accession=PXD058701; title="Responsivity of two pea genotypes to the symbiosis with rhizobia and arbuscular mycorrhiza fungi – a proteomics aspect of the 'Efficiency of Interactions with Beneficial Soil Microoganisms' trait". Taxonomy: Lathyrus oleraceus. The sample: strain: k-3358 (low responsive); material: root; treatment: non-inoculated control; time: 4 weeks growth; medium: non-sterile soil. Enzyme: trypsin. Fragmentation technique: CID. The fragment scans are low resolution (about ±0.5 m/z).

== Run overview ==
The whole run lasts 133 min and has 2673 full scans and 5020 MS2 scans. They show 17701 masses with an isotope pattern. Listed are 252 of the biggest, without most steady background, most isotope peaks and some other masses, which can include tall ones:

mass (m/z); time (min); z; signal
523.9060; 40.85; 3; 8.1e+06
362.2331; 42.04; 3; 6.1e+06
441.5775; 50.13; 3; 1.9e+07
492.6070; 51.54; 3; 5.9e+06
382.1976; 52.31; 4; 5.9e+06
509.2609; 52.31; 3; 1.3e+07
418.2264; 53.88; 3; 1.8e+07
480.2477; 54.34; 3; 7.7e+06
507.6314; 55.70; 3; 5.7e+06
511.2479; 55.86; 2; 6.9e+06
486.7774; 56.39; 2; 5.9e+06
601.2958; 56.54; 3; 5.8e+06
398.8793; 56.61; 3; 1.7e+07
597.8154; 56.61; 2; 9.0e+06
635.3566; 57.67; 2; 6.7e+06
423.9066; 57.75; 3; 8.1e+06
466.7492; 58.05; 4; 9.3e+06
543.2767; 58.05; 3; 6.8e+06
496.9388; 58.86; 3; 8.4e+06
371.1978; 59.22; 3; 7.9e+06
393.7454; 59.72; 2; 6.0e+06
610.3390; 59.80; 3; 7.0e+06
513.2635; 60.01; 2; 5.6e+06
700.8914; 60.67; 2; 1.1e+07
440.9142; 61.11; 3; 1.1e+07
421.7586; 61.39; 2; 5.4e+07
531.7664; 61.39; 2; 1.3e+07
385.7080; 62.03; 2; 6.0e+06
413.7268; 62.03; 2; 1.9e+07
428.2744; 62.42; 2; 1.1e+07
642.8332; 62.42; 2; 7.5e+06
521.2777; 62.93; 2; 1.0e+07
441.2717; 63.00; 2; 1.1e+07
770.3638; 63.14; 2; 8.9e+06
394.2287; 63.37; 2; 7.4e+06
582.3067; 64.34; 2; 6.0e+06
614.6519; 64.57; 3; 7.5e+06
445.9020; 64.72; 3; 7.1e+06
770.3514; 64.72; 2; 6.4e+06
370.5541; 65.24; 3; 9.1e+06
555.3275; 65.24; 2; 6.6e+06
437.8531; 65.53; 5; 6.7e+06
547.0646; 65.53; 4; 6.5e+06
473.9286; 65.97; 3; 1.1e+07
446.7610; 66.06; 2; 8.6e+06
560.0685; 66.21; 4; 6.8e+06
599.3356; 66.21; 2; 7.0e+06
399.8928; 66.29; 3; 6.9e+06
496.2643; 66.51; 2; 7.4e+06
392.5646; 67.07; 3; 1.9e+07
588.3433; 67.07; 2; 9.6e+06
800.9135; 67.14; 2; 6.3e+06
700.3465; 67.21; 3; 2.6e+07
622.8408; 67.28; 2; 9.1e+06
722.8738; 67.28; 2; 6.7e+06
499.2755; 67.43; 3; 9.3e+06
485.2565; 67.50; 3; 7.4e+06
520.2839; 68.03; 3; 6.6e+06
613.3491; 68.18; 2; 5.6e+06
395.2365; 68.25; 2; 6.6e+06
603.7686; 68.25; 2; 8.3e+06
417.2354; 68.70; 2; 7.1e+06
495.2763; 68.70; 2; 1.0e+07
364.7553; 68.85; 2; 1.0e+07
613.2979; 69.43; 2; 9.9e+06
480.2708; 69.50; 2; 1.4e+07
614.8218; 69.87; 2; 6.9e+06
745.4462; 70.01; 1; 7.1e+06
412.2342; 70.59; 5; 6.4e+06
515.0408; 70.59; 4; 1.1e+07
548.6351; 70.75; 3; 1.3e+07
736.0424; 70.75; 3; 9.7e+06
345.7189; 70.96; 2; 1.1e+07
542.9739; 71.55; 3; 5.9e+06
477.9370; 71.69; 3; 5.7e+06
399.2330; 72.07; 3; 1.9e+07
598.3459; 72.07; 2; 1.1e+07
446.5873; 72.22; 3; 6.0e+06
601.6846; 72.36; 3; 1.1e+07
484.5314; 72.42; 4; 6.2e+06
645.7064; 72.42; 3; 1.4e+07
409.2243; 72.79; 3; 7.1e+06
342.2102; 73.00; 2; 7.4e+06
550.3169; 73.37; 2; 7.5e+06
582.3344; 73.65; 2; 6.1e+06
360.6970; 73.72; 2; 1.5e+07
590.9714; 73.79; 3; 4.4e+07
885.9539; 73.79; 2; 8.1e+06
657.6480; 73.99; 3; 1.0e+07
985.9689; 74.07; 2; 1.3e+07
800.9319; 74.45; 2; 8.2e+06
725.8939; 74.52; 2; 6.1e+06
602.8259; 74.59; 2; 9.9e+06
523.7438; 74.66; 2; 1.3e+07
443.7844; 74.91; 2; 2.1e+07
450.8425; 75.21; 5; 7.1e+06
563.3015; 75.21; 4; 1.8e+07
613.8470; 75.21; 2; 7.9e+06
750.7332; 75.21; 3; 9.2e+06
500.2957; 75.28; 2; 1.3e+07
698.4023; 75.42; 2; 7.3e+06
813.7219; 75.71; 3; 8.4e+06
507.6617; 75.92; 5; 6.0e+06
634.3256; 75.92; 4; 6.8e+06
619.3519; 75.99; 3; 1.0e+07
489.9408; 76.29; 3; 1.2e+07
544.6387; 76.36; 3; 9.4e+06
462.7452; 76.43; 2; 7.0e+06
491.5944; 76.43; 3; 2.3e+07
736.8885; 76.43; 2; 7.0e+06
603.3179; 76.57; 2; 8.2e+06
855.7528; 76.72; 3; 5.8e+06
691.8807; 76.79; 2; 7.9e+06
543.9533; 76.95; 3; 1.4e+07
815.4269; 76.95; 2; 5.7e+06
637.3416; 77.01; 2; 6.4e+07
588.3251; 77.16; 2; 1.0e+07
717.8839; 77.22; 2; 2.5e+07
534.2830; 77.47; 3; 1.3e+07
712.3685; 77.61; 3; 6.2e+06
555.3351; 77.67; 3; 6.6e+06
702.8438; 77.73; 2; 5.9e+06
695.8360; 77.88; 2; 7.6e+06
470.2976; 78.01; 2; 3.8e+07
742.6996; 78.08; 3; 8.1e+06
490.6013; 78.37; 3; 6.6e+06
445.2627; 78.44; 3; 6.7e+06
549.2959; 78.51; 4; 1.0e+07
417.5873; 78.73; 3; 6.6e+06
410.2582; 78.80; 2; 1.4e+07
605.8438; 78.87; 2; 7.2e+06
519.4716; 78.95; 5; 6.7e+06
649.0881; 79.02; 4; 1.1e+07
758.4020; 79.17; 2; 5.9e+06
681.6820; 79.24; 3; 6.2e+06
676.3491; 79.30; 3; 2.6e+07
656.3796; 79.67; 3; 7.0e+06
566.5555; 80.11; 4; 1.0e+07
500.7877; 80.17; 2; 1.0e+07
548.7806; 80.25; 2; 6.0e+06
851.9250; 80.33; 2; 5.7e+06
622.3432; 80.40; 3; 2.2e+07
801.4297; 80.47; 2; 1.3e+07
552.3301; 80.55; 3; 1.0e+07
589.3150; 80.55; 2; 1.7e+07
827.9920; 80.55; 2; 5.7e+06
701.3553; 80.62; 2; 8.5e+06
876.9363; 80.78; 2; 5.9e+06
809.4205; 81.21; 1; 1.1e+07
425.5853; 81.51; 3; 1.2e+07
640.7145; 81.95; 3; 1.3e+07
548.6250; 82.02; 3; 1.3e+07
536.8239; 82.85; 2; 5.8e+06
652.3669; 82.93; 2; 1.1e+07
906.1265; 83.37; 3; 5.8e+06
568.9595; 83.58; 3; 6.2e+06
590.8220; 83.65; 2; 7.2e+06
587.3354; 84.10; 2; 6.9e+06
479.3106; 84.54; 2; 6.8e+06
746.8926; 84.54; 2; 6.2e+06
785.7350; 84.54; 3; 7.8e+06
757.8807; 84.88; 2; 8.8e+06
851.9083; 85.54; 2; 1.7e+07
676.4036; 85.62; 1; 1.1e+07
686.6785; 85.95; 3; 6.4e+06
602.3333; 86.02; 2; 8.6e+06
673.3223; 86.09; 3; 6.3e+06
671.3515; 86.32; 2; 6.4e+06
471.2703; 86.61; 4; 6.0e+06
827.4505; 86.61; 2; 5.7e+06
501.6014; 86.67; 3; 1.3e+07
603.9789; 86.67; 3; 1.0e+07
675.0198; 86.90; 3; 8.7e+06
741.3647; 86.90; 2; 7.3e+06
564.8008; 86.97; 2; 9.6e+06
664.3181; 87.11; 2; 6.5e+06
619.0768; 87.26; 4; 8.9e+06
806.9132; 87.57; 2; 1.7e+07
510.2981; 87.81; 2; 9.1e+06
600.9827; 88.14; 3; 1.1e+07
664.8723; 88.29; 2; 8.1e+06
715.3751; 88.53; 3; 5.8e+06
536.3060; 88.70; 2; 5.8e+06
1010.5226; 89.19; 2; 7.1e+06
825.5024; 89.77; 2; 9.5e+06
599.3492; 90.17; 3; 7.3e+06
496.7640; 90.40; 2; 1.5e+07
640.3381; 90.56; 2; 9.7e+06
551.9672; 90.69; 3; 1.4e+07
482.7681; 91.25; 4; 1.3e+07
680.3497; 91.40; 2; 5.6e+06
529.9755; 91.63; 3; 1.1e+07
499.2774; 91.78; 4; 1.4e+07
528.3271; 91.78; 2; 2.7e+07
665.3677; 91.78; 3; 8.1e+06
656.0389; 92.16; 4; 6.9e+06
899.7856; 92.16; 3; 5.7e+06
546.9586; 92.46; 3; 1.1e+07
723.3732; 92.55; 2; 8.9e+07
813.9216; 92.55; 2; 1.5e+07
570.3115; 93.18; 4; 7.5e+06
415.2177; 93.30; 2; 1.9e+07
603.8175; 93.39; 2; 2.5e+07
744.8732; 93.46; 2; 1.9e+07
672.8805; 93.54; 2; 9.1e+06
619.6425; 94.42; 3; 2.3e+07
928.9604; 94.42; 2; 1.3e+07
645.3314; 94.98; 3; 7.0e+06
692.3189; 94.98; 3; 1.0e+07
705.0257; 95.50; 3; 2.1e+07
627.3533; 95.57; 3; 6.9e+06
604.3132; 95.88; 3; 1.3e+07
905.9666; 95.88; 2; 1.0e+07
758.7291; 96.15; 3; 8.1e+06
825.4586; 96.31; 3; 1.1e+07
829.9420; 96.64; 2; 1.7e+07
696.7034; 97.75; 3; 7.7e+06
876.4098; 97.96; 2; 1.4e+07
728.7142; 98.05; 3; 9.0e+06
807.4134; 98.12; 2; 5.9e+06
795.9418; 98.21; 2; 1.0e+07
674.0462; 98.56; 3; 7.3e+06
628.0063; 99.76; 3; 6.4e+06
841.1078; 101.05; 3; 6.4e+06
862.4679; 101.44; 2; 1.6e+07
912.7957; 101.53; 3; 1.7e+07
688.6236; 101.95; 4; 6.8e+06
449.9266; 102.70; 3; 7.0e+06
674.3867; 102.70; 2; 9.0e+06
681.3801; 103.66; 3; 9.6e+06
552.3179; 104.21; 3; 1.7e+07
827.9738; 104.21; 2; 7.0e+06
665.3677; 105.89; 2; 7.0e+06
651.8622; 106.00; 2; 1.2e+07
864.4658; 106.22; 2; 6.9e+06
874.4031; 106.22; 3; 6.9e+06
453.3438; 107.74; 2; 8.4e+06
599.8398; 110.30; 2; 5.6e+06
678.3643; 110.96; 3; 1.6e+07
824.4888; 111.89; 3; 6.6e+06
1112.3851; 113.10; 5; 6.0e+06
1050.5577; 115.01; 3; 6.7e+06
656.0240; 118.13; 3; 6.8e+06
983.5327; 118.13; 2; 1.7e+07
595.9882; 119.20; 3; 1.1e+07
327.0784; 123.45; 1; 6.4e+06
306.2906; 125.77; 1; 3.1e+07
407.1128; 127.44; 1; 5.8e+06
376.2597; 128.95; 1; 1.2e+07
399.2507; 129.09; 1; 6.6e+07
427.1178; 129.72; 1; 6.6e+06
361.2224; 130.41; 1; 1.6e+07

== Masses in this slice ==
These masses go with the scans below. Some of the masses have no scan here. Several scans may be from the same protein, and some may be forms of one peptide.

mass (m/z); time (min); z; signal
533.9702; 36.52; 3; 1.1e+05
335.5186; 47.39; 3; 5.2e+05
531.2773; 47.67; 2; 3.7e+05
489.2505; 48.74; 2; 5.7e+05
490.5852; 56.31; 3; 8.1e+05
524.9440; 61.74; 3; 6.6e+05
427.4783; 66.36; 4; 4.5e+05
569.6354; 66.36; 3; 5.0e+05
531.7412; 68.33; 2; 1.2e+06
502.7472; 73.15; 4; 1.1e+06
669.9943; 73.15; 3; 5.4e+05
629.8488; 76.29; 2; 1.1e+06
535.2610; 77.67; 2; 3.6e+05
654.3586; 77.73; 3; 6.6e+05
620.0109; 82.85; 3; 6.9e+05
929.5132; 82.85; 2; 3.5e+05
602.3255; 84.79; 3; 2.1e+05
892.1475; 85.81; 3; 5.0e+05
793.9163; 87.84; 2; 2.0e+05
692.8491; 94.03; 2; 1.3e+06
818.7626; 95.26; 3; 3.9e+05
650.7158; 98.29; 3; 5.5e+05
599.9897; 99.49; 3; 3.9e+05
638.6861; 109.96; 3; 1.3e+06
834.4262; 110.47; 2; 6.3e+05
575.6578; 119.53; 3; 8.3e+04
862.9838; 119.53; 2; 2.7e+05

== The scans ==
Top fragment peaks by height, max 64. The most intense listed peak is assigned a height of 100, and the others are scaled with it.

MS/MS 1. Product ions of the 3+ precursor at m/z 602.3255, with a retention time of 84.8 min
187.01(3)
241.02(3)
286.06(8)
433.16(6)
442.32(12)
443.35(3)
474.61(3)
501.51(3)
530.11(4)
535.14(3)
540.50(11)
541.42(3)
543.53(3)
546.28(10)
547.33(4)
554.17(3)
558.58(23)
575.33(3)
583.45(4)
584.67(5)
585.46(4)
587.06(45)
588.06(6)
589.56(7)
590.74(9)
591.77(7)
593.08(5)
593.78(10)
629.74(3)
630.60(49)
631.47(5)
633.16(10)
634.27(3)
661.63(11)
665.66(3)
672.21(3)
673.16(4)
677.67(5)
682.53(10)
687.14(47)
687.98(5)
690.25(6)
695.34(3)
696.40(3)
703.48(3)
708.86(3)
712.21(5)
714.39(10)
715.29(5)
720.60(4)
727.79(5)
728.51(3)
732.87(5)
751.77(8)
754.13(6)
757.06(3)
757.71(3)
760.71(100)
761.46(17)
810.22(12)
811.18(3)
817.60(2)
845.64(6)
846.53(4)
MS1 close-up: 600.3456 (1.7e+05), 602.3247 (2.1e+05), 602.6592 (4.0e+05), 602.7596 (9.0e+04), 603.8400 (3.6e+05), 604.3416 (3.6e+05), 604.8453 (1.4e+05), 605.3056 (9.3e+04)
Sequence: DAVFLSGGPEYKVPLGR
Estimated confidence: 99%
Source protein: Peroxidase (KIW84_065152, A0A9D4WDI6)
Annotation: 760.71 = y14++; 630.60 = y12++; 687.14 = y13++; 587.06 = y11++; 810.22 = y15++; 442.32 = y4+; 540.50 = y15+++; 682.53 = b13++; 633.16 = b6+ or b12++; 546.28 = b5+; 286.06 = b3+; 433.16 = b4+; 690.25 = b7+; 547.33 = b5+ 13C; 187.01 = b2+; 443.35 = y4+ 13C

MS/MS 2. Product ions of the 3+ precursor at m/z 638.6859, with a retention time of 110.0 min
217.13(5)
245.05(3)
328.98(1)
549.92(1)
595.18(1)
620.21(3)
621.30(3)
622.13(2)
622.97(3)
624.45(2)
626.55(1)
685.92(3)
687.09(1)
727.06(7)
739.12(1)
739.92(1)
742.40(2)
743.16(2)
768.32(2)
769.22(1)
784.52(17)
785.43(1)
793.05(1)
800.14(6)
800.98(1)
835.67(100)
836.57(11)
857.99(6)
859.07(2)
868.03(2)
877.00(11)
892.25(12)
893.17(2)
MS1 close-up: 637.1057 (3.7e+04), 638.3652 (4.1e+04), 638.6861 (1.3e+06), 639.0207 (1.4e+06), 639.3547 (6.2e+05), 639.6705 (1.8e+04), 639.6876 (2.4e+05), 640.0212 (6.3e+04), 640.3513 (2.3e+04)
Sequence: no reliable match

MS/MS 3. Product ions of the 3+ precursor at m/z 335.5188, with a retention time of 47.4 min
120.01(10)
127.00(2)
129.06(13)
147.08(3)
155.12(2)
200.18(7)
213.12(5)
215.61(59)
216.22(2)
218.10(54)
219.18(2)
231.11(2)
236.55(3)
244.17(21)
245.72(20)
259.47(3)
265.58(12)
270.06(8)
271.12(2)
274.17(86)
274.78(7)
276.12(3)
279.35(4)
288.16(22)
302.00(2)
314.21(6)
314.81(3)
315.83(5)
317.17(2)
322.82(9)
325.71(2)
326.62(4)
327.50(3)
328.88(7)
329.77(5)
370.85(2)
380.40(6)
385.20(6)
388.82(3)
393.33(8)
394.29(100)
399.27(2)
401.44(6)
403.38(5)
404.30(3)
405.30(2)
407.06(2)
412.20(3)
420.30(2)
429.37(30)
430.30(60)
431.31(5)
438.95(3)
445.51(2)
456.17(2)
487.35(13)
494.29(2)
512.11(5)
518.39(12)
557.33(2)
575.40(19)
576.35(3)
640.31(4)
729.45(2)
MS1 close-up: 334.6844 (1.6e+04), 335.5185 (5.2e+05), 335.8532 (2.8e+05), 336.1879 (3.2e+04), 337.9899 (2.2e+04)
Sequence: unknown

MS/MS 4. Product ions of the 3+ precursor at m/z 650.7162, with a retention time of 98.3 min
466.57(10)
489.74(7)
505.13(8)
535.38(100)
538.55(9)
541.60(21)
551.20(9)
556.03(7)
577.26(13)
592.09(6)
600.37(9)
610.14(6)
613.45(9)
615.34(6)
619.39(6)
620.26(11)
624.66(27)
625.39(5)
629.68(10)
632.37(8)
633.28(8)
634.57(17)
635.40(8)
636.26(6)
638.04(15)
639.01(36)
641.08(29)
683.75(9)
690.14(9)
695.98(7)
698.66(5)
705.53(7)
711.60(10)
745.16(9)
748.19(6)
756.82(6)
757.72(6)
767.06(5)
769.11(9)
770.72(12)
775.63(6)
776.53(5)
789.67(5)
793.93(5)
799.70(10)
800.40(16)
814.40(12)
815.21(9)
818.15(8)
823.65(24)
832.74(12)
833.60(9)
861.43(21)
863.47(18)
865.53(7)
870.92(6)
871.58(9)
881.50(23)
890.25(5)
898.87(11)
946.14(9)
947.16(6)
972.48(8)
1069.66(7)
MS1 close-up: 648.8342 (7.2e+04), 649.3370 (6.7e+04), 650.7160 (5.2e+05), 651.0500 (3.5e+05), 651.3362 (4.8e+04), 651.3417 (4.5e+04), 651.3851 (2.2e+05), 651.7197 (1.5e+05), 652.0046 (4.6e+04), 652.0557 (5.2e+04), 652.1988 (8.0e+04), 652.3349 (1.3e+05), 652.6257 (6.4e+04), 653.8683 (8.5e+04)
Sequence: EVNKPLSLPPYPELILK
Estimated confidence: 99%
Source protein: HMG-I/Y (Q43877)
Annotation: 535.38 = y9++; 881.50 = b8+; 861.43 = y15++; 551.20 = b5-NH3+; 538.55 = b10++; 972.48 = y8+; 1069.66 = y9+; 489.74 = b9++; 592.09 = y10++; 615.34 = y5+; 789.67 = b14++

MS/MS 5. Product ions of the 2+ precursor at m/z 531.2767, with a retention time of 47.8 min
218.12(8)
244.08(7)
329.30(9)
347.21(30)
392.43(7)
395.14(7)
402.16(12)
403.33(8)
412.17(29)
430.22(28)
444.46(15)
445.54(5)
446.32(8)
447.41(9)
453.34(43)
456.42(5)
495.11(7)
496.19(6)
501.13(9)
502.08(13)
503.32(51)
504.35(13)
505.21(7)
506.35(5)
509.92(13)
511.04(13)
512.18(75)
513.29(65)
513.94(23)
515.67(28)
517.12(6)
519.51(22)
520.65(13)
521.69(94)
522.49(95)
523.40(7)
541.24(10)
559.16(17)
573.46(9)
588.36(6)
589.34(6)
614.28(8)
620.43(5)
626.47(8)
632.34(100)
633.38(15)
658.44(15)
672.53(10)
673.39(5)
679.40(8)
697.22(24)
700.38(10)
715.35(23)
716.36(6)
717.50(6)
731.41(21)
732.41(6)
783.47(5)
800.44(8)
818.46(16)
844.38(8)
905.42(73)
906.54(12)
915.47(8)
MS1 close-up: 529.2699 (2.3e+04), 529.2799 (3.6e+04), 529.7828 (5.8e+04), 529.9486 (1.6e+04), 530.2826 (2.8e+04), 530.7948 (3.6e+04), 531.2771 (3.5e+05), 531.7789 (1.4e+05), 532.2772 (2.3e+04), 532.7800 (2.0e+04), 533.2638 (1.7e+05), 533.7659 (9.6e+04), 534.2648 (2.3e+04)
Sequence: GVSSVEGVEAK
Estimated confidence: 99%
Source protein: NAD(P)H dehydrogenase (quinone) (KIW84_015571, A0A9D5BQN9)
Annotation: 632.34 = y6+; 522.49 = parent-H2O++; 905.42 = y9+; 503.32 = y5+; 453.34 = y9++; 347.21 = y3+; 412.17 = b5-H2O+; 430.22 = b5+; 715.35 = b8+; 731.41 = y7+; 559.16 = b6+; 818.46 = y8+; 633.38 = y6+ 13C; 504.35 = y5+ 13C; 906.54 = y9+ 13C; 541.24 = b6-H2O+; 915.47 = b10+; 614.28 = y6-H2O+; 800.44 = y8-H2O+; 446.32 = y4+; 844.38 = b9+; 218.12 = y2+; 244.08 = b3+; 716.36 = b8+ 13C; 588.36 = a7+; 732.41 = y7+ 13C

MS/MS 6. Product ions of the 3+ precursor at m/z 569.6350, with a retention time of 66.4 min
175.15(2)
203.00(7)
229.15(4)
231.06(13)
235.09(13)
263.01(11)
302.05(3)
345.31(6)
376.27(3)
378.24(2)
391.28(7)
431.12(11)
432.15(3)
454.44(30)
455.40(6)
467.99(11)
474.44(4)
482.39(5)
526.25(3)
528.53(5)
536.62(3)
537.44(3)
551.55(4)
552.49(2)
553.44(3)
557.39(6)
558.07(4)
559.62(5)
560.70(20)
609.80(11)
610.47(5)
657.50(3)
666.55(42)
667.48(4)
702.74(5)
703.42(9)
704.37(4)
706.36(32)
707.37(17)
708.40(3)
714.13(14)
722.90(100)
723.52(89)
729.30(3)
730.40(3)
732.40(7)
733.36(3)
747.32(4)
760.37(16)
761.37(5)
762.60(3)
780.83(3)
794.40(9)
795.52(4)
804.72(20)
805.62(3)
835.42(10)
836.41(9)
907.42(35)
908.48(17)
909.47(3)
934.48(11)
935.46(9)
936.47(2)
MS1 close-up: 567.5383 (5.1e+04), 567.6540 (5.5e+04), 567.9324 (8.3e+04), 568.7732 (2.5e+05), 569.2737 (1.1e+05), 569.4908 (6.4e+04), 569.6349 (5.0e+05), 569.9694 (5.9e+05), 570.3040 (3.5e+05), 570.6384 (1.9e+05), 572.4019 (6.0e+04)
Sequence: VYIIYHSVYGHVEK
Estimated confidence: 95%
Source protein: NAD(P)H dehydrogenase (quinone) (KIW84_015571, A0A9D5BQN9)
Annotation: 722.90 = y12++; 666.55 = y11++; 804.72 = y13++; 560.70 = b9-H2O++; 235.09 = a2+; 263.01 = b2+; 609.80 = y10++; 732.40 = y6+; 733.36 = y6+ 13C; 376.27 = b3+

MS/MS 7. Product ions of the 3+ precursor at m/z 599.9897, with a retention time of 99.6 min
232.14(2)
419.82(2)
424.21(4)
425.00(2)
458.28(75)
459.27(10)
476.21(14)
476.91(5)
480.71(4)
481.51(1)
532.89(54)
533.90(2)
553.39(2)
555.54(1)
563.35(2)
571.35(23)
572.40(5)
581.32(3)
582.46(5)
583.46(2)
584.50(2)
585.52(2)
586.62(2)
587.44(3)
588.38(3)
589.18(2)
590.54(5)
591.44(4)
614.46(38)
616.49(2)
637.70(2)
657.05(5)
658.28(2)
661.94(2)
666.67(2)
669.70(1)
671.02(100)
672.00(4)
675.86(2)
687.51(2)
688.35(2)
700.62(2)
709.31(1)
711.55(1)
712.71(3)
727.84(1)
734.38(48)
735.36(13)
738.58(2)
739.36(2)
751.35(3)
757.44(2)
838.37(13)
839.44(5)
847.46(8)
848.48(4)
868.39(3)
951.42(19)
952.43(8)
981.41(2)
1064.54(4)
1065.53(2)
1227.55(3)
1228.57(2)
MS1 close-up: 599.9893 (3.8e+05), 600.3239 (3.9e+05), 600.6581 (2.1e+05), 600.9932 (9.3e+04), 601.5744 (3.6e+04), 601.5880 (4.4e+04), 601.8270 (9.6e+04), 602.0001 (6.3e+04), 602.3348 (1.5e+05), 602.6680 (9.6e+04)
Sequence: HFVPDLEIIYIPEGR
Estimated confidence: 99%
Source protein: AB hydrolase-1 domain-containing protein (KIW84_057505, A0A9D4X193)
Annotation: 671.02 = b11++; 458.28 = y4+; 532.89 = b9++; 734.38 = y6+; 614.46 = b10++; 571.35 = y5+; 951.42 = b8+; 476.21 = b8++; 735.36 = y6+ 13C; 838.37 = b7+; 459.27 = y4+ 13C; 952.43 = b8+ 13C; 847.46 = y7+; 572.40 = y5+ 13C; 839.44 = b7+ 13C; 1064.54 = b9+; 848.48 = y7+ 13C; 480.71 = y8++; 424.21 = y7++; 1227.55 = b10+; 1065.53 = b9+ 13C; 757.44 = y13++; 1228.57 = b10+ 13C

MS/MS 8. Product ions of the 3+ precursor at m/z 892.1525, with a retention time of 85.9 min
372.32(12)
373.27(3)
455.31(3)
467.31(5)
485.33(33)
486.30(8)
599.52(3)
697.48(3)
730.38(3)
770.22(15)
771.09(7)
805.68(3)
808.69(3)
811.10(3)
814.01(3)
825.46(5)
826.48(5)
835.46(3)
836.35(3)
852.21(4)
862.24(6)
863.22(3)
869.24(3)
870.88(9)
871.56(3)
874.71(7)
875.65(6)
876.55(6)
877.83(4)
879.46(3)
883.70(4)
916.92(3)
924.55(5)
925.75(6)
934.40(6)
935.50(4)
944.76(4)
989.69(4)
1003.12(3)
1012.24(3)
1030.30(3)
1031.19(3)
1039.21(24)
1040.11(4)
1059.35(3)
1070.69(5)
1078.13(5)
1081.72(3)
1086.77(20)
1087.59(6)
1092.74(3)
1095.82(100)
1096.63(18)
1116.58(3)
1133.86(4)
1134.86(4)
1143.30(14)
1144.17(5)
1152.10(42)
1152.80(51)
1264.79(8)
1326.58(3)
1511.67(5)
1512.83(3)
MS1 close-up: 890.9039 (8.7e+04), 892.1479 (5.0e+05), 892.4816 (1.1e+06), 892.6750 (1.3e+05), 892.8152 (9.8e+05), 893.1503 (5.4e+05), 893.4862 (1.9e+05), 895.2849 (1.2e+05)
Sequence: AIAIMSHPIPSTNDSQSVQVILPQK
Estimated confidence: 90%
Source protein: Guanosine nucleotide diphosphate dissociation inhibitor (KIW84_071644, A0A9D4VKR1)
Annotation: 1095.82 = b21++; 1152.10 = b22++; 485.33 = y4+; 1039.21 = b20++; 1086.77 = b21-H2O++; 770.22 = y14-H2O++ or y14-NH3++; 1143.30 = b22-H2O++; 372.32 = y3+; 870.88 = y16++; 1264.79 = b24++; 486.30 = y4+ 13C; 934.40 = b9+; 825.46 = y7+; 924.55 = y8+; 467.31 = y4-H2O+; 989.69 = b19++; 935.50 = b9+ 13C; 373.27 = y3+ 13C; 697.48 = y6+

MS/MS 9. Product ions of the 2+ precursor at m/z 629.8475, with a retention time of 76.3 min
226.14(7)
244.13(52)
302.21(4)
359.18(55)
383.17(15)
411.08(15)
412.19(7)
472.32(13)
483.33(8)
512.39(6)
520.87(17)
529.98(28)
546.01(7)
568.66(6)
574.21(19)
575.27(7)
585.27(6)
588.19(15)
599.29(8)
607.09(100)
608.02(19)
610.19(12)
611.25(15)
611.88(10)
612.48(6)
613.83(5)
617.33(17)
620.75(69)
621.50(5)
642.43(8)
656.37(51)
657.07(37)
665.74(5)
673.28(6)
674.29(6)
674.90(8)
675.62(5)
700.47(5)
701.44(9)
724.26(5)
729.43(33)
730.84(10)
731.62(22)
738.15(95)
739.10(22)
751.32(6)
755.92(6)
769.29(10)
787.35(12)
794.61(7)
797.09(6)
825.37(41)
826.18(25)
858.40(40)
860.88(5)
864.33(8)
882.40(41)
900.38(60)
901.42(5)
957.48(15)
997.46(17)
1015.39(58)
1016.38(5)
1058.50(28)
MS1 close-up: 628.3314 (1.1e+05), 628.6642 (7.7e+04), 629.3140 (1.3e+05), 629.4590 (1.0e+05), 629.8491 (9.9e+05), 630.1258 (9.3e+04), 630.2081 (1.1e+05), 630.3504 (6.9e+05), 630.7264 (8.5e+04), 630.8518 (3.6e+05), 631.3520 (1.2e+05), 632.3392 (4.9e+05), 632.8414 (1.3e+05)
Sequence: SLTVESGLIDPK
Estimated confidence: 99%
Source protein: AB hydrolase-1 domain-containing protein (KIW84_057505, A0A9D4X193)
Annotation: 620.75 = parent-H2O++; 900.38 = b9+; 1015.39 = b10+; 359.18 = y3+; 244.13 = y2+; 656.37 = b7-H2O+; 882.40 = b9-H2O+; 858.40 = y8+; 729.43 = y7+; 1058.50 = y10+; 529.98 = y10++; 520.87 = y10-H2O++; 617.33 = b6+; 997.46 = b10-H2O+; 383.17 = b4-H2O+; 957.48 = y9+; 472.32 = y4+; 787.35 = b8+; 769.29 = b8-H2O+; 642.43 = y6+; 599.29 = b6-H2O+; 226.14 = y2-H2O+; 674.29 = b7+; 585.27 = y5+; 1016.38 = b10+ 13C; 901.42 = b9+ 13C; 302.21 = b3+

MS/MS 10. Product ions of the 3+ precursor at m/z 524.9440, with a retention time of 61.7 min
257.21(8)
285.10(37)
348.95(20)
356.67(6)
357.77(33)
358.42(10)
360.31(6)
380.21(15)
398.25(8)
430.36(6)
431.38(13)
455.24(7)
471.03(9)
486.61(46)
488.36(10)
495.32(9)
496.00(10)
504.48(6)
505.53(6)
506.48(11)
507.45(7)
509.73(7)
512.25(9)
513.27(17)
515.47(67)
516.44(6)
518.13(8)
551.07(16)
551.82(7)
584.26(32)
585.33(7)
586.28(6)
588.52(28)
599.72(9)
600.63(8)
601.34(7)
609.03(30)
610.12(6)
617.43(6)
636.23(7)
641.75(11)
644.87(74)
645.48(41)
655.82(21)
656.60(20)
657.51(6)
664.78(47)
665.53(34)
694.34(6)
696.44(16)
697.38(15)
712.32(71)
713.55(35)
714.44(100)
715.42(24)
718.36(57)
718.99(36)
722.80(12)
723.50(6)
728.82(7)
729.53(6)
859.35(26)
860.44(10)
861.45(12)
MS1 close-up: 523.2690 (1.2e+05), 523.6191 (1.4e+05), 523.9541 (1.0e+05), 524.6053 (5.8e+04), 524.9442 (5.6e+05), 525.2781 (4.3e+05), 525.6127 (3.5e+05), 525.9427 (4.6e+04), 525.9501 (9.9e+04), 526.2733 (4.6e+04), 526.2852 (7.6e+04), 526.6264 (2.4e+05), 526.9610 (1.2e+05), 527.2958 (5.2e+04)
Sequence: HFLGEQFPEKVNK
Estimated confidence: 99%
Source protein: AB hydrolase-1 domain-containing protein (KIW84_057505, A0A9D4X193)
Annotation: 714.44 = y6+; 644.87 = y11++; 712.32 = b6+; 718.36 = y12++; 285.10 = b2+; 357.77 = y6++; 584.26 = b5+; 588.52 = y10++; 859.35 = b7+; 715.42 = y6+ 13C; 380.21 = b3-H2O+; 431.38 = y7++; 861.45 = y7+; 860.44 = b7+ 13C; 488.36 = y4+; 495.32 = y8++; 398.25 = b3+; 257.21 = a2+; 585.33 = b5+ 13C; 455.24 = b4+; 617.43 = y5+; 360.31 = y3+; 356.67 = b6++; 694.34 = b6-H2O+

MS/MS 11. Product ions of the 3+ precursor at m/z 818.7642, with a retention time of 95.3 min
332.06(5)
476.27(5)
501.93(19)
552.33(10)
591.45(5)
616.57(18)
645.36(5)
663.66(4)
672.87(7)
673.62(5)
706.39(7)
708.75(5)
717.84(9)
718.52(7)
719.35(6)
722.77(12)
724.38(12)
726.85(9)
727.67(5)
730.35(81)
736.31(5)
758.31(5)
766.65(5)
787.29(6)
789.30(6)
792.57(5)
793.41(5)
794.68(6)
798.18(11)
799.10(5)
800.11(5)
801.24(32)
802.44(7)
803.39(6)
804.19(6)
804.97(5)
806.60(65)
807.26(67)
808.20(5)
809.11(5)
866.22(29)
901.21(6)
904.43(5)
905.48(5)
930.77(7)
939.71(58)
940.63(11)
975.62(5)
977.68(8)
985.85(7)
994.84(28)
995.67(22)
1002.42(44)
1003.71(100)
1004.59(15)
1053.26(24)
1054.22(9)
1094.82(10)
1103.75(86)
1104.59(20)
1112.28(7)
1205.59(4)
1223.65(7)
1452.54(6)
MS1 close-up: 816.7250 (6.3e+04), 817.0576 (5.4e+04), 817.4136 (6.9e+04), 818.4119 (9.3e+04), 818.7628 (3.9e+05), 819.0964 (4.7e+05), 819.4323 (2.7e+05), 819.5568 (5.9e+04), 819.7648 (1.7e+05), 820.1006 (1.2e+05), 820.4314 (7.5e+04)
Sequence: FTTVQFTGEVLKTPVSQDMLGR
Estimated confidence: 99%
Source protein: Vacuolar proton pump subunit B (KIW84_066255, A0A9D4WFA1)
Annotation: 1003.71 = y18++; 1103.75 = y10+ or y20++; 730.35 = y20-H2O+++; 806.60 = y7+; 939.71 = y17++; 1002.42 = y9+; 866.22 = y16++; 994.84 = y18-H2O++; 1053.26 = y19++; 501.93 = y9++; 616.57 = y11++; 722.77 = y13++; 724.38 = b6+; 552.33 = y10++; 1094.82 = y20-H2O++; 717.84 = b13-H2O++; 726.85 = b13++; 706.39 = b6-H2O+; 672.87 = y12++; 1112.28 = b20++; 1223.65 = b11+; 787.29 = y14++; 905.48 = y8+; 476.27 = y4+; 591.45 = y5+

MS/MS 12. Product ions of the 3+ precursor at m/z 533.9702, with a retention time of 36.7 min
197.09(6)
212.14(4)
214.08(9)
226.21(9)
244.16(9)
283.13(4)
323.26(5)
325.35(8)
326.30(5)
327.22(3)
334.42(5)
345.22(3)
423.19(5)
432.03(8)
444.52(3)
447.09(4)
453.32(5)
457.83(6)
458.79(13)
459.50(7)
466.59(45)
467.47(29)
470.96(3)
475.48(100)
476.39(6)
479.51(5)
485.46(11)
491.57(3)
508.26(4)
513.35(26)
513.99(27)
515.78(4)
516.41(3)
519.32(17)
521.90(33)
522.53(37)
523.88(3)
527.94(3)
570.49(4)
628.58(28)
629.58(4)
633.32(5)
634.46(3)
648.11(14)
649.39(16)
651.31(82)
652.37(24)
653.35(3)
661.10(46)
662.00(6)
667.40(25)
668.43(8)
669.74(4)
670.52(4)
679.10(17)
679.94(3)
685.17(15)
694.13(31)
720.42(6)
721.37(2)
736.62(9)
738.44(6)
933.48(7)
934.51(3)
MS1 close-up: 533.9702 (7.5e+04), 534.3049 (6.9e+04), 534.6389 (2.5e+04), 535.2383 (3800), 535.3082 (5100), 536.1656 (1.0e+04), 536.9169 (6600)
Sequence: GRPPKDPNAPPKTPK
Estimated confidence: 99%
Source protein: HMG-I/Y (Q43877)
Annotation: 475.48 = y9++; 651.31 = b6+; 694.13 = y13++; 628.58 = b12++; 667.40 = y6+; 652.37 = b6+ 13C; 679.10 = b13++; 519.32 = b5-NH3+; 649.39 = y6-H2O+; 485.46 = b14+++; 244.16 = y2+; 214.08 = b2+; 226.21 = y2-H2O+; 668.43 = y6+ 13C; 432.03 = b8++; 933.48 = b9+; 197.09 = b2-NH3+; 738.44 = y7+; 633.32 = b6-H2O+; 515.78 = b10++; 283.13 = a3+; 570.49 = y5+; 934.51 = b9+ 13C; 345.22 = y3+; 634.46 = b6-H2O+ 13C

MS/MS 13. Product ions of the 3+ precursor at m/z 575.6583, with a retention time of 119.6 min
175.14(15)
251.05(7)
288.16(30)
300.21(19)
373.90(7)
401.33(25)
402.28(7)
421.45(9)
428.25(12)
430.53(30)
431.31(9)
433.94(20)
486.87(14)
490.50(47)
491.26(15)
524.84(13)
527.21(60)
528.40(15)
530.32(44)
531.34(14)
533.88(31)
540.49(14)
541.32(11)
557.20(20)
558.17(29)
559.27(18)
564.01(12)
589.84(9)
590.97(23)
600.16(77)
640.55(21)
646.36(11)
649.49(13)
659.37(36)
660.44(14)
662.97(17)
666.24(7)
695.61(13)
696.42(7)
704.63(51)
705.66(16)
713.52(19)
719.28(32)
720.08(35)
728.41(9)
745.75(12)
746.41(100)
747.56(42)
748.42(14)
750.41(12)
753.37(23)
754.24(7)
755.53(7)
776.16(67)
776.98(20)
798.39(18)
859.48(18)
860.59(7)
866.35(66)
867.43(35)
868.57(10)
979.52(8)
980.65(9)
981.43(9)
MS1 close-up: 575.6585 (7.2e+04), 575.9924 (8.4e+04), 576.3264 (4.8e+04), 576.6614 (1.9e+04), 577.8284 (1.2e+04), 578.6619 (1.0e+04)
Sequence: LWQVPEILSEEILR
Estimated confidence: 99%
Source protein: NAD(P)H dehydrogenase (quinone) (KIW84_015571, A0A9D5BQN9)
Annotation: 746.41 = y6+; 600.16 = y10++; 776.16 = b13++; 866.35 = b7+; 527.21 = b4+; 490.50 = b8++; 530.32 = y4+; 747.56 = y6+ 13C; 659.37 = y5+; 867.43 = b7+ 13C; 719.28 = b12++; 533.88 = b9++; 288.16 = y2+; 430.53 = y7++; 401.33 = y3+; 753.37 = b6+; 640.55 = y11-H2O++; 433.94 = b7++; 300.21 = b2+; 713.52 = y12++; 859.48 = y7+; 662.97 = b11++; 175.14 = y1+; 528.40 = b4+ 13C; 486.87 = y8++; 660.44 = y5+ 13C; 531.34 = y4+ 13C; 524.84 = b9-H2O++; 649.49 = y11++; 428.25 = b3+; 728.41 = y6-H2O+; 979.52 = b8+; 373.90 = y6++; 754.24 = b6+ 13C; 860.59 = y7+ 13C; 402.28 = y3+ 13C

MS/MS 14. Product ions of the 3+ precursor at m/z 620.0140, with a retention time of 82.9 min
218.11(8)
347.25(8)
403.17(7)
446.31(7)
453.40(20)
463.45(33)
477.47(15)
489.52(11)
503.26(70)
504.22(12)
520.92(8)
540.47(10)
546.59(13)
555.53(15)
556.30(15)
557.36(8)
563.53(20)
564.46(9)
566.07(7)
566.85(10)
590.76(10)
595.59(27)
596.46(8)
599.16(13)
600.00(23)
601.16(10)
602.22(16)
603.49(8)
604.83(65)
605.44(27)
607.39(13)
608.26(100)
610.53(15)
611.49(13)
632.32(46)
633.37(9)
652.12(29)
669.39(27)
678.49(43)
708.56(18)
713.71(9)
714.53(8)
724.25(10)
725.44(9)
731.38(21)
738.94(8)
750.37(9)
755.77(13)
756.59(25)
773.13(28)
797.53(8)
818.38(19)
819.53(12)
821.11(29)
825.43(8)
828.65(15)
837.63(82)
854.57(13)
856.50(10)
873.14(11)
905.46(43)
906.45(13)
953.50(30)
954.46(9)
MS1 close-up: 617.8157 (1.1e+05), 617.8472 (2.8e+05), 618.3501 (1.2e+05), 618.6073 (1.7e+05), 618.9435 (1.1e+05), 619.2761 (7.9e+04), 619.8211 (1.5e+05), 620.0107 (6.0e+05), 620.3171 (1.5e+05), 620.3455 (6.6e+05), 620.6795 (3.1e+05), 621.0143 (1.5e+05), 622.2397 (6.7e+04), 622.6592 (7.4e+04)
Relative to scan 5, the neutral mass is about 796.48 Da heavier. Shared peaks include scan 5's y3+, y4+, y5+, y6+, y7+, y8+, y9+ and y9++.
Sequence: LAEEIIKGVSSVEGVEAK
Estimated confidence: 99%
Source protein: NAD(P)H dehydrogenase (quinone) (KIW84_015571, A0A9D5BQN9)
Annotation: 837.63 = y16++; 503.26 = y5+; 604.83 = b12-H2O++; 632.32 = y6+; 905.46 = y9+; 678.49 = b13++; 953.50 = b9+; 821.11 = b16++; 652.12 = y13++; 773.13 = y15++; 595.59 = y12++; 669.39 = b6+; 756.59 = b15++; 731.38 = y7+; 453.40 = y9++; 818.38 = y8+; 708.56 = y14++; 477.47 = b9++; 854.57 = b8+; 906.45 = y9+ 13C; 504.22 = y5+ 13C; 819.53 = y8+ 13C; 873.14 = y17++; 856.50 = b17++; 633.37 = y6+ 13C; 954.46 = b9+ 13C; 797.53 = b7+; 347.25 = y3+; 520.92 = b10++; 218.11 = y2+; 446.31 = y4+

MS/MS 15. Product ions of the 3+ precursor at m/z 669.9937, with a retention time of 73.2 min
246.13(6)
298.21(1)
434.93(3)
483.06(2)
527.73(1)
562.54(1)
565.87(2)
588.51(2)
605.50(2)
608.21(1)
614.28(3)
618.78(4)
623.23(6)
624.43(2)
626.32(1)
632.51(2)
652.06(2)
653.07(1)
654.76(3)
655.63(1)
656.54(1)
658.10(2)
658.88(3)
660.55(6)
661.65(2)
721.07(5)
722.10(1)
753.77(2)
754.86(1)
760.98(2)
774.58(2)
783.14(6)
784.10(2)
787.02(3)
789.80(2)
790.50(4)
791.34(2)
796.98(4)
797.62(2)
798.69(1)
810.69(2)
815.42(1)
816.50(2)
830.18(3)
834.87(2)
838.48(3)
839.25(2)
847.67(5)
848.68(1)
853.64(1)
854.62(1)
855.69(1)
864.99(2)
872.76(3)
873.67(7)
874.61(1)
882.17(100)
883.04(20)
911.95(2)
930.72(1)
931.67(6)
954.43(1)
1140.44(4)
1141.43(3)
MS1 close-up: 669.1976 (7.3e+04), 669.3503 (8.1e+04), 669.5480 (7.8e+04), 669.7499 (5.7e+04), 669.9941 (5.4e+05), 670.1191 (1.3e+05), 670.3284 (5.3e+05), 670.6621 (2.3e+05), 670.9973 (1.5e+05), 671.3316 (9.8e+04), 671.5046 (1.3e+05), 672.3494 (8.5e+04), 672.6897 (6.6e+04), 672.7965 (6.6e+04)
Sequence: WQEPGRAEADFGRFDVK
Estimated confidence: 85%
Source protein: AB hydrolase-1 domain-containing protein (KIW84_057505, A0A9D4X193)
Annotation: 882.17 = b15++; 783.14 = y14++; 246.13 = y2+; 931.67 = b16++; 847.67 = y15++; 1140.44 = b10+; 434.93 = y7++; 1141.43 = b10+ 13C

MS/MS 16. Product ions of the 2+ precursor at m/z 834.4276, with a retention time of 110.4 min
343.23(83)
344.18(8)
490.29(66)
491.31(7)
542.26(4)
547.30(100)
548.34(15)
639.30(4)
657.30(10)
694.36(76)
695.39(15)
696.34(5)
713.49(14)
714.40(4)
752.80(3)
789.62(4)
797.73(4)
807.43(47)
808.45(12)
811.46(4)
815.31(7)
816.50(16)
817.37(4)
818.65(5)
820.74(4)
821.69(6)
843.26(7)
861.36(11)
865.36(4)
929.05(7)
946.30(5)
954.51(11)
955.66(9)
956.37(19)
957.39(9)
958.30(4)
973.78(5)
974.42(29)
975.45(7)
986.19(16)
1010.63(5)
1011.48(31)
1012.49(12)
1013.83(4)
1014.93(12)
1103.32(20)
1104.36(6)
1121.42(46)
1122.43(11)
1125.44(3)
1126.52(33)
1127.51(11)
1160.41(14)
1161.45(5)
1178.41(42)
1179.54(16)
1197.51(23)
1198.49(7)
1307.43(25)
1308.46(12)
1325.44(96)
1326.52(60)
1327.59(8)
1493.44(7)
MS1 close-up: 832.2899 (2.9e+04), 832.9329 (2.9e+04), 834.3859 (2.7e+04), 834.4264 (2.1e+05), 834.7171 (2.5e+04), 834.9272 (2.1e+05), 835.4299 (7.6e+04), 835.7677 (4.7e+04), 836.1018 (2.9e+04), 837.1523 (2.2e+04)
Sequence: ELVEADGFLFGFPAR
Estimated confidence: 99%
Source protein: NAD(P)H dehydrogenase (quinone) (KIW84_015571, A0A9D5BQN9)
Annotation: 547.30 = y5+; 1325.44 = b12+; 343.23 = y3+; 694.36 = y6+; 490.29 = y4+; 807.43 = y7+; 1121.42 = b10+; 1178.41 = b11+; 1126.52 = y10+; 1011.48 = y9+; 974.42 = b9+; 1307.43 = b12-H2O+; 1197.51 = y11+; 1103.32 = b10-H2O+; 956.37 = b9-H2O+; 1179.54 = b11+ 13C; 548.34 = y5+ 13C; 695.39 = y6+ 13C; 713.49 = y13++; 1160.41 = b11-H2O+; 1012.49 = y9+ 13C; 808.45 = y7+ 13C; 1308.46 = b12-H2O+ 13C; 1127.51 = y10+ 13C; 954.51 = y8+; 1122.43 = b10+ 13C; 861.36 = b8+; 657.30 = b6+; 957.39 = b9-H2O+ 13C; 1198.49 = y11+ 13C; 491.31 = y4+ 13C; 843.26 = b8-H2O+; 975.45 = b9+ 13C; 1104.36 = b10-H2O+ 13C; 1161.45 = b11-H2O+ 13C; 639.30 = b6-H2O+; 542.26 = b5+

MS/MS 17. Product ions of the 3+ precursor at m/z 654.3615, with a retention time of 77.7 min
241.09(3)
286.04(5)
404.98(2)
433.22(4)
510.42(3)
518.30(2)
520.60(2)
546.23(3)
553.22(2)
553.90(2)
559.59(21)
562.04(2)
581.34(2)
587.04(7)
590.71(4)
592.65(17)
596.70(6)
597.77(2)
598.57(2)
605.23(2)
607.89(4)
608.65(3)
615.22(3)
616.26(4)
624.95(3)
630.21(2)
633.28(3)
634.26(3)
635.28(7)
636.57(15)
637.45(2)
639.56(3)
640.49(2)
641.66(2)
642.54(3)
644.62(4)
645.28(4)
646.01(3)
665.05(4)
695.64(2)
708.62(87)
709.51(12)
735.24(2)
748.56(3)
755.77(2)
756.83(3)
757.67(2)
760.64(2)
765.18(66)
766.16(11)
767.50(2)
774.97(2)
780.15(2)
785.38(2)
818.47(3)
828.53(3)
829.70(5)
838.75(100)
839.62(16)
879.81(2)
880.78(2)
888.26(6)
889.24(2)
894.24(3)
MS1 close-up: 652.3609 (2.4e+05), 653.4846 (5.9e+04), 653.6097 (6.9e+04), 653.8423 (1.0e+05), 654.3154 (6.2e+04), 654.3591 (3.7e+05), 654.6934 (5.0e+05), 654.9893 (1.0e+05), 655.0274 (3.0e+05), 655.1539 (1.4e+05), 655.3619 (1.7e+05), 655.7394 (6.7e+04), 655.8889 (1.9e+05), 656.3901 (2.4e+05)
Compared with scan 1, this peptide measures about 156.11 Da heavier. The peaks in common include that scan's b3+, b4+ and b5+. Shifted by that mass, divided by the ion's charge: scan 1's y11++ to 665.05 (y12++ here), y12++ to 708.62 (y13++ here), y13++ to 765.18 (y14++ here), y14++ to 838.75 (y15++ here), y15+++ to 592.65 (y16+++ here).
Sequence: DAVFLSGGPEYKVPLGRR
Estimated confidence: 99%
Source protein: Peroxidase (KIW84_065152, A0A9D4WDI6)
Annotation: 838.75 = y15++; 708.62 = y13++; 765.18 = y14++; 559.59 = y9++ or y15+++; 592.65 = y16+++; 636.57 = y11++; 286.04 = b3+; 665.05 = y12++; 607.89 = y10++; 433.22 = b4+; 633.28 = b6+; 546.23 = b5+

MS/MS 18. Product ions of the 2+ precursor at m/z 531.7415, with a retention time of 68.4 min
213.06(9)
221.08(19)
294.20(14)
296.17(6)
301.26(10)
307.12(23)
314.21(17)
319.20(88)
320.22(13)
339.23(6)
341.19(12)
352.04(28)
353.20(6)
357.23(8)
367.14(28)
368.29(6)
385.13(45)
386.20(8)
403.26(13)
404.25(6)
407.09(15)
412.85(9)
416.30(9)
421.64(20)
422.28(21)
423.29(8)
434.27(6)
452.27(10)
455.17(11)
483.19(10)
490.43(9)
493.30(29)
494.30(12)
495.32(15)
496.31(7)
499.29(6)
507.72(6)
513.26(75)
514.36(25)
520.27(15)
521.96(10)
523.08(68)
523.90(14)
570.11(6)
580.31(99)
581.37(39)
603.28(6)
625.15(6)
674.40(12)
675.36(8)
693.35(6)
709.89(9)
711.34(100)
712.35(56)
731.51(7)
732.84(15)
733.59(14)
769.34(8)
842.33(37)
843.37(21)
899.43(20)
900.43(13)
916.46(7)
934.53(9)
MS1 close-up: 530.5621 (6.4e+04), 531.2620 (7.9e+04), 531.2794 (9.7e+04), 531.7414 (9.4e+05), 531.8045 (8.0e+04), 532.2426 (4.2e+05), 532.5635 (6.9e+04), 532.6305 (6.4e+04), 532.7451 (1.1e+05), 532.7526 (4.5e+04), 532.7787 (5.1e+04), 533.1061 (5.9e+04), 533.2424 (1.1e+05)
Sequence: YGMMSAQFK
Estimated confidence: 99%
Source protein: NAD(P)H dehydrogenase (quinone) (KIW84_015571, A0A9D5BQN9)
Annotation: 711.34 = y6+; 580.31 = y5+; 523.08 = parent-H2O++; 712.35 = y6+ 13C; 581.37 = y5+ 13C; 842.33 = y7+; 493.30 = y4+; 352.04 = b3+; 843.37 = y7+ 13C; 422.28 = y3+; 899.43 = y8+; 221.08 = b2+; 294.20 = y2+; 900.43 = y8+ 13C; 494.30 = y4+ 13C; 455.17 = a4+; 483.19 = b4+; 769.34 = b7+; 423.29 = y3+ 13C; 916.46 = b8+; 353.20 = b3+ 13C; 570.11 = b5+; 693.35 = y6-H2O+

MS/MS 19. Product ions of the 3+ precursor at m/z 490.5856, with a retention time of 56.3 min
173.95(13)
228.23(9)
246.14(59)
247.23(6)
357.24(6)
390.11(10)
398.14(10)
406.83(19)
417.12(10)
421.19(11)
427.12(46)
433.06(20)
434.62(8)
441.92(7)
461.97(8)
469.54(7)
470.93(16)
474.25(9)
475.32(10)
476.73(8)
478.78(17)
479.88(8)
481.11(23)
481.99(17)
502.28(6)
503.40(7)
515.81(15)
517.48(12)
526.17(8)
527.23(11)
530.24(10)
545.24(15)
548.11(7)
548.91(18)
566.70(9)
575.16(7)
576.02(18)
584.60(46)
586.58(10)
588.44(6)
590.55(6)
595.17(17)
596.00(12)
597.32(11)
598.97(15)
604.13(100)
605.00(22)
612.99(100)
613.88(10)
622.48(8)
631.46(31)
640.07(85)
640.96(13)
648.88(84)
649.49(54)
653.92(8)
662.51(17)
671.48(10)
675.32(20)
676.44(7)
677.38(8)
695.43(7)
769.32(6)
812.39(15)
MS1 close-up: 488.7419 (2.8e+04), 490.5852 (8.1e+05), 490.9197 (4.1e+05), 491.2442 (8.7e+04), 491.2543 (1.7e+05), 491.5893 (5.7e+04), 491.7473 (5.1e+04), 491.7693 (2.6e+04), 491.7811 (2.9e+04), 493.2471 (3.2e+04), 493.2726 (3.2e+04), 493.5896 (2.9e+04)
Sequence: (ac)-MENIKHSNVEVK
Estimated confidence: 99%
Source protein: AB hydrolase-1 domain-containing protein (KIW84_057505, A0A9D4X193)
Annotation: 612.99 = b10++; 648.88 = y11++; 246.14 = y2+; 584.60 = y10++; 675.32 = y6+; 406.83 = y7++; 662.51 = b11++; 470.93 = y8++; 812.39 = y7+; 173.95 = b1+; 527.23 = y9++; 530.24 = b4+; 417.12 = b3+; 228.23 = y2-H2O+; 474.25 = y4+; 548.11 = b9++; 676.44 = y6+ 13C; 588.44 = y5+; 502.28 = a4+; 357.24 = y3-H2O+

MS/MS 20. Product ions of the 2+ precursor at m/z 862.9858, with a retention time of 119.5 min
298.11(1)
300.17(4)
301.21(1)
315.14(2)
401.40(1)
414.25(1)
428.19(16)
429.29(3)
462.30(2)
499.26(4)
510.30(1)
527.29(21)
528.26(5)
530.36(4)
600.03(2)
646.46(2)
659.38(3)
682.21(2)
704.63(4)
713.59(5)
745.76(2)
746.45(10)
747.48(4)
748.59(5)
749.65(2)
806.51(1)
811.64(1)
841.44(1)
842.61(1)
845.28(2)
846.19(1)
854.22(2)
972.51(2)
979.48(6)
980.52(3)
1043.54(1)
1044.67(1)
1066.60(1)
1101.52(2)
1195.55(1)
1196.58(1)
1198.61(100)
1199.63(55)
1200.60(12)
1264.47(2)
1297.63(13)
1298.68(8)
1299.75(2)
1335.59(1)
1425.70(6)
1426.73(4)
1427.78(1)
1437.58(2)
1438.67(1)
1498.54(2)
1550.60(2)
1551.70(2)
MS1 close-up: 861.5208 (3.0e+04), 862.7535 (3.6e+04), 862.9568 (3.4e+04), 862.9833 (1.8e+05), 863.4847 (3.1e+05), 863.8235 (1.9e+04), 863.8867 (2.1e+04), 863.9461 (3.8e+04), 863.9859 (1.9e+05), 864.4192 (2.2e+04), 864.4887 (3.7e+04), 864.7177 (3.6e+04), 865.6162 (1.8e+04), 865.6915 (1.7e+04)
The same neutral mass as scan 13, at another charge and at about the same time. The peaks in common include scan 13's b3+, b4+, b8+, y4+, y5+, y6+, y10++ and y12++.
Sequence: LWQVPEILSEEILR
Estimated confidence: 99%
Source protein: NAD(P)H dehydrogenase (quinone) (KIW84_015571, A0A9D5BQN9)
Annotation: 1198.61 = y10+; 1199.63 = y10+ 13C; 527.29 = b4+; 428.19 = b3+; 1297.63 = y11+; 746.45 = y6+; 1298.68 = y11+ 13C; 979.48 = b8+; 1425.70 = y12+; 713.59 = y12++; 528.26 = b4+ 13C; 300.17 = b2+; 499.26 = a4+; 1426.73 = y12+ 13C; 530.36 = y4+; 747.48 = y6+ 13C; 659.38 = y5+; 980.52 = b8+ 13C; 429.29 = b3+ 13C; 600.03 = y10++; 972.51 = y8+; 1066.60 = b9+; 1195.55 = b10+

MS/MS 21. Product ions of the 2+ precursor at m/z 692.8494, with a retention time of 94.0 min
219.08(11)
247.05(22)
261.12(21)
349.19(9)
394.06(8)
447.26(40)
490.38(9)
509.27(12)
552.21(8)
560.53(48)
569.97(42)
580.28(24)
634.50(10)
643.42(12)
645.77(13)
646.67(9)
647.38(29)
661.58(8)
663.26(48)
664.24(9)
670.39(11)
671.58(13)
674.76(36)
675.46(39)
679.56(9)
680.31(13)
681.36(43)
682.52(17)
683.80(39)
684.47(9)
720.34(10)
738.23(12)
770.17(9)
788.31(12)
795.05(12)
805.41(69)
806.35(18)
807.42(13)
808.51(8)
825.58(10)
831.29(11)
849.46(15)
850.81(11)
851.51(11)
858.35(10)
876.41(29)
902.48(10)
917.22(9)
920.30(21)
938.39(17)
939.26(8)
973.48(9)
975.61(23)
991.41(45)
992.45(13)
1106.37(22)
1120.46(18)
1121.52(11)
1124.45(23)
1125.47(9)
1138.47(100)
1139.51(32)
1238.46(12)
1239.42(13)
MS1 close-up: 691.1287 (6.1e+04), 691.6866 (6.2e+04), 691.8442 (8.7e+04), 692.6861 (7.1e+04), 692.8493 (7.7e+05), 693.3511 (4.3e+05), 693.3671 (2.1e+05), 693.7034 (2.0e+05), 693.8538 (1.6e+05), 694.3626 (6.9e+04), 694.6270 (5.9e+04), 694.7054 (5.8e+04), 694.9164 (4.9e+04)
Sequence: VFFDATGSLWNK
Estimated confidence: 99%
Source protein: NAD(P)H dehydrogenase (quinone) (KIW84_015571, A0A9D5BQN9)
Annotation: 1138.47 = y10+; 805.41 = y7+; 663.26 = b6-H2O+; 991.41 = y9+; 681.36 = b6+; 569.97 = y10++; 447.26 = y3+; 683.80 = parent-H2O++; 1139.51 = y10+ 13C; 647.38 = y5+; 876.41 = y8+; 580.28 = b5+; 1124.45 = b10+; 247.05 = b2+; 261.12 = y2+; 806.35 = y7+ 13C; 938.39 = b9+; 682.52 = b6+ 13C; 992.45 = y9+ 13C; 1238.46 = b11+; 509.27 = b4+; 738.23 = b7+; 643.42 = y11++; 219.08 = a2+; 720.34 = b7-H2O+; 664.24 = b6-H2O+ 13C; 973.48 = y9-H2O+; 1125.47 = b10+ 13C; 552.21 = a5+; 939.26 = b9+ 13C

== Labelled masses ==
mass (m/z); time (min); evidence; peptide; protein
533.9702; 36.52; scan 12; GRPPKDPNAPPKTPK; HMG-I/Y (Q43877)
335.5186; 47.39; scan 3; unknown; -
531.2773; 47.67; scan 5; GVSSVEGVEAK; NAD(P)H dehydrogenase (quinone) (A0A9D5BQN9)
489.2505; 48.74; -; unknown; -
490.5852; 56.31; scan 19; (ac)-MENIKHSNVEVK; AB hydrolase-1 domain-containing protein (A0A9D4X193)
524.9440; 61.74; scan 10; HFLGEQFPEKVNK; AB hydrolase-1 domain-containing protein (A0A9D4X193)
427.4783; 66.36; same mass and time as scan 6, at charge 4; VYIIYHSVYGHVEK; NAD(P)H dehydrogenase (quinone) (A0A9D5BQN9)
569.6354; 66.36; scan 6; VYIIYHSVYGHVEK; NAD(P)H dehydrogenase (quinone) (A0A9D5BQN9)
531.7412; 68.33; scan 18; YGMMSAQFK; NAD(P)H dehydrogenase (quinone) (A0A9D5BQN9)
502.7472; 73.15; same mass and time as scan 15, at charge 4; WQEPGRAEADFGRFDVK; AB hydrolase-1 domain-containing protein (A0A9D4X193)
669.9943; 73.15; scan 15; WQEPGRAEADFGRFDVK; AB hydrolase-1 domain-containing protein (A0A9D4X193)
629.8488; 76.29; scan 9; SLTVESGLIDPK; AB hydrolase-1 domain-containing protein (A0A9D4X193)
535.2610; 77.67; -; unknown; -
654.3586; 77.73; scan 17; DAVFLSGGPEYKVPLGRR; Peroxidase (A0A9D4WDI6)
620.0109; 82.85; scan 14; LAEEIIKGVSSVEGVEAK; NAD(P)H dehydrogenase (quinone) (A0A9D5BQN9)
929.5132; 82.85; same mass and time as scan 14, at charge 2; LAEEIIKGVSSVEGVEAK; NAD(P)H dehydrogenase (quinone) (A0A9D5BQN9)
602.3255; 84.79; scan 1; DAVFLSGGPEYKVPLGR; Peroxidase (A0A9D4WDI6)
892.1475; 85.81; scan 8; AIAIMSHPIPSTNDSQSVQVILPQK; Guanosine nucleotide diphosphate dissociation inhibitor (A0A9D4VKR1)
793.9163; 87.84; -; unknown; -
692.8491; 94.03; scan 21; VFFDATGSLWNK; NAD(P)H dehydrogenase (quinone) (A0A9D5BQN9)
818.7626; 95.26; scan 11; FTTVQFTGEVLKTPVSQDMLGR; Vacuolar proton pump subunit B (A0A9D4WFA1)
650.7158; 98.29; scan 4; EVNKPLSLPPYPELILK; HMG-I/Y (Q43877)
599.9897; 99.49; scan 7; HFVPDLEIIYIPEGR; AB hydrolase-1 domain-containing protein (A0A9D4X193)
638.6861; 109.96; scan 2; unknown; -
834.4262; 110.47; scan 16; ELVEADGFLFGFPAR; NAD(P)H dehydrogenase (quinone) (A0A9D5BQN9)
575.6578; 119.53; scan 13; LWQVPEILSEEILR; NAD(P)H dehydrogenase (quinone) (A0A9D5BQN9)
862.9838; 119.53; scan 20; LWQVPEILSEEILR; NAD(P)H dehydrogenase (quinone) (A0A9D5BQN9)

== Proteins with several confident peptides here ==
- Scans 1 and 17: 2 peptides of Peroxidase (KIW84_065152, A0A9D4WDI6). These scans cover residues 142-159 of its 352 residues.
- Scans 4 and 12: 2 peptides of HMG-I/Y (Q43877). These scans cover residues 5-21 and 114-128 of its 197 residues.
- Scans 5, 6, 13, 14, 16, 18, 20 and 21: 7 peptides of NAD(P)H dehydrogenase (quinone) (KIW84_015571, A0A9D5BQN9). These scans cover residues 5-50 and 67-102 of its 203 residues.
- Scans 7, 9, 10, 15 and 19: 5 peptides of AB hydrolase-1 domain-containing protein (KIW84_057505, A0A9D4X193). These scans cover residues 1-12, 151-167, 232-243 and 275-302 of its 313 residues.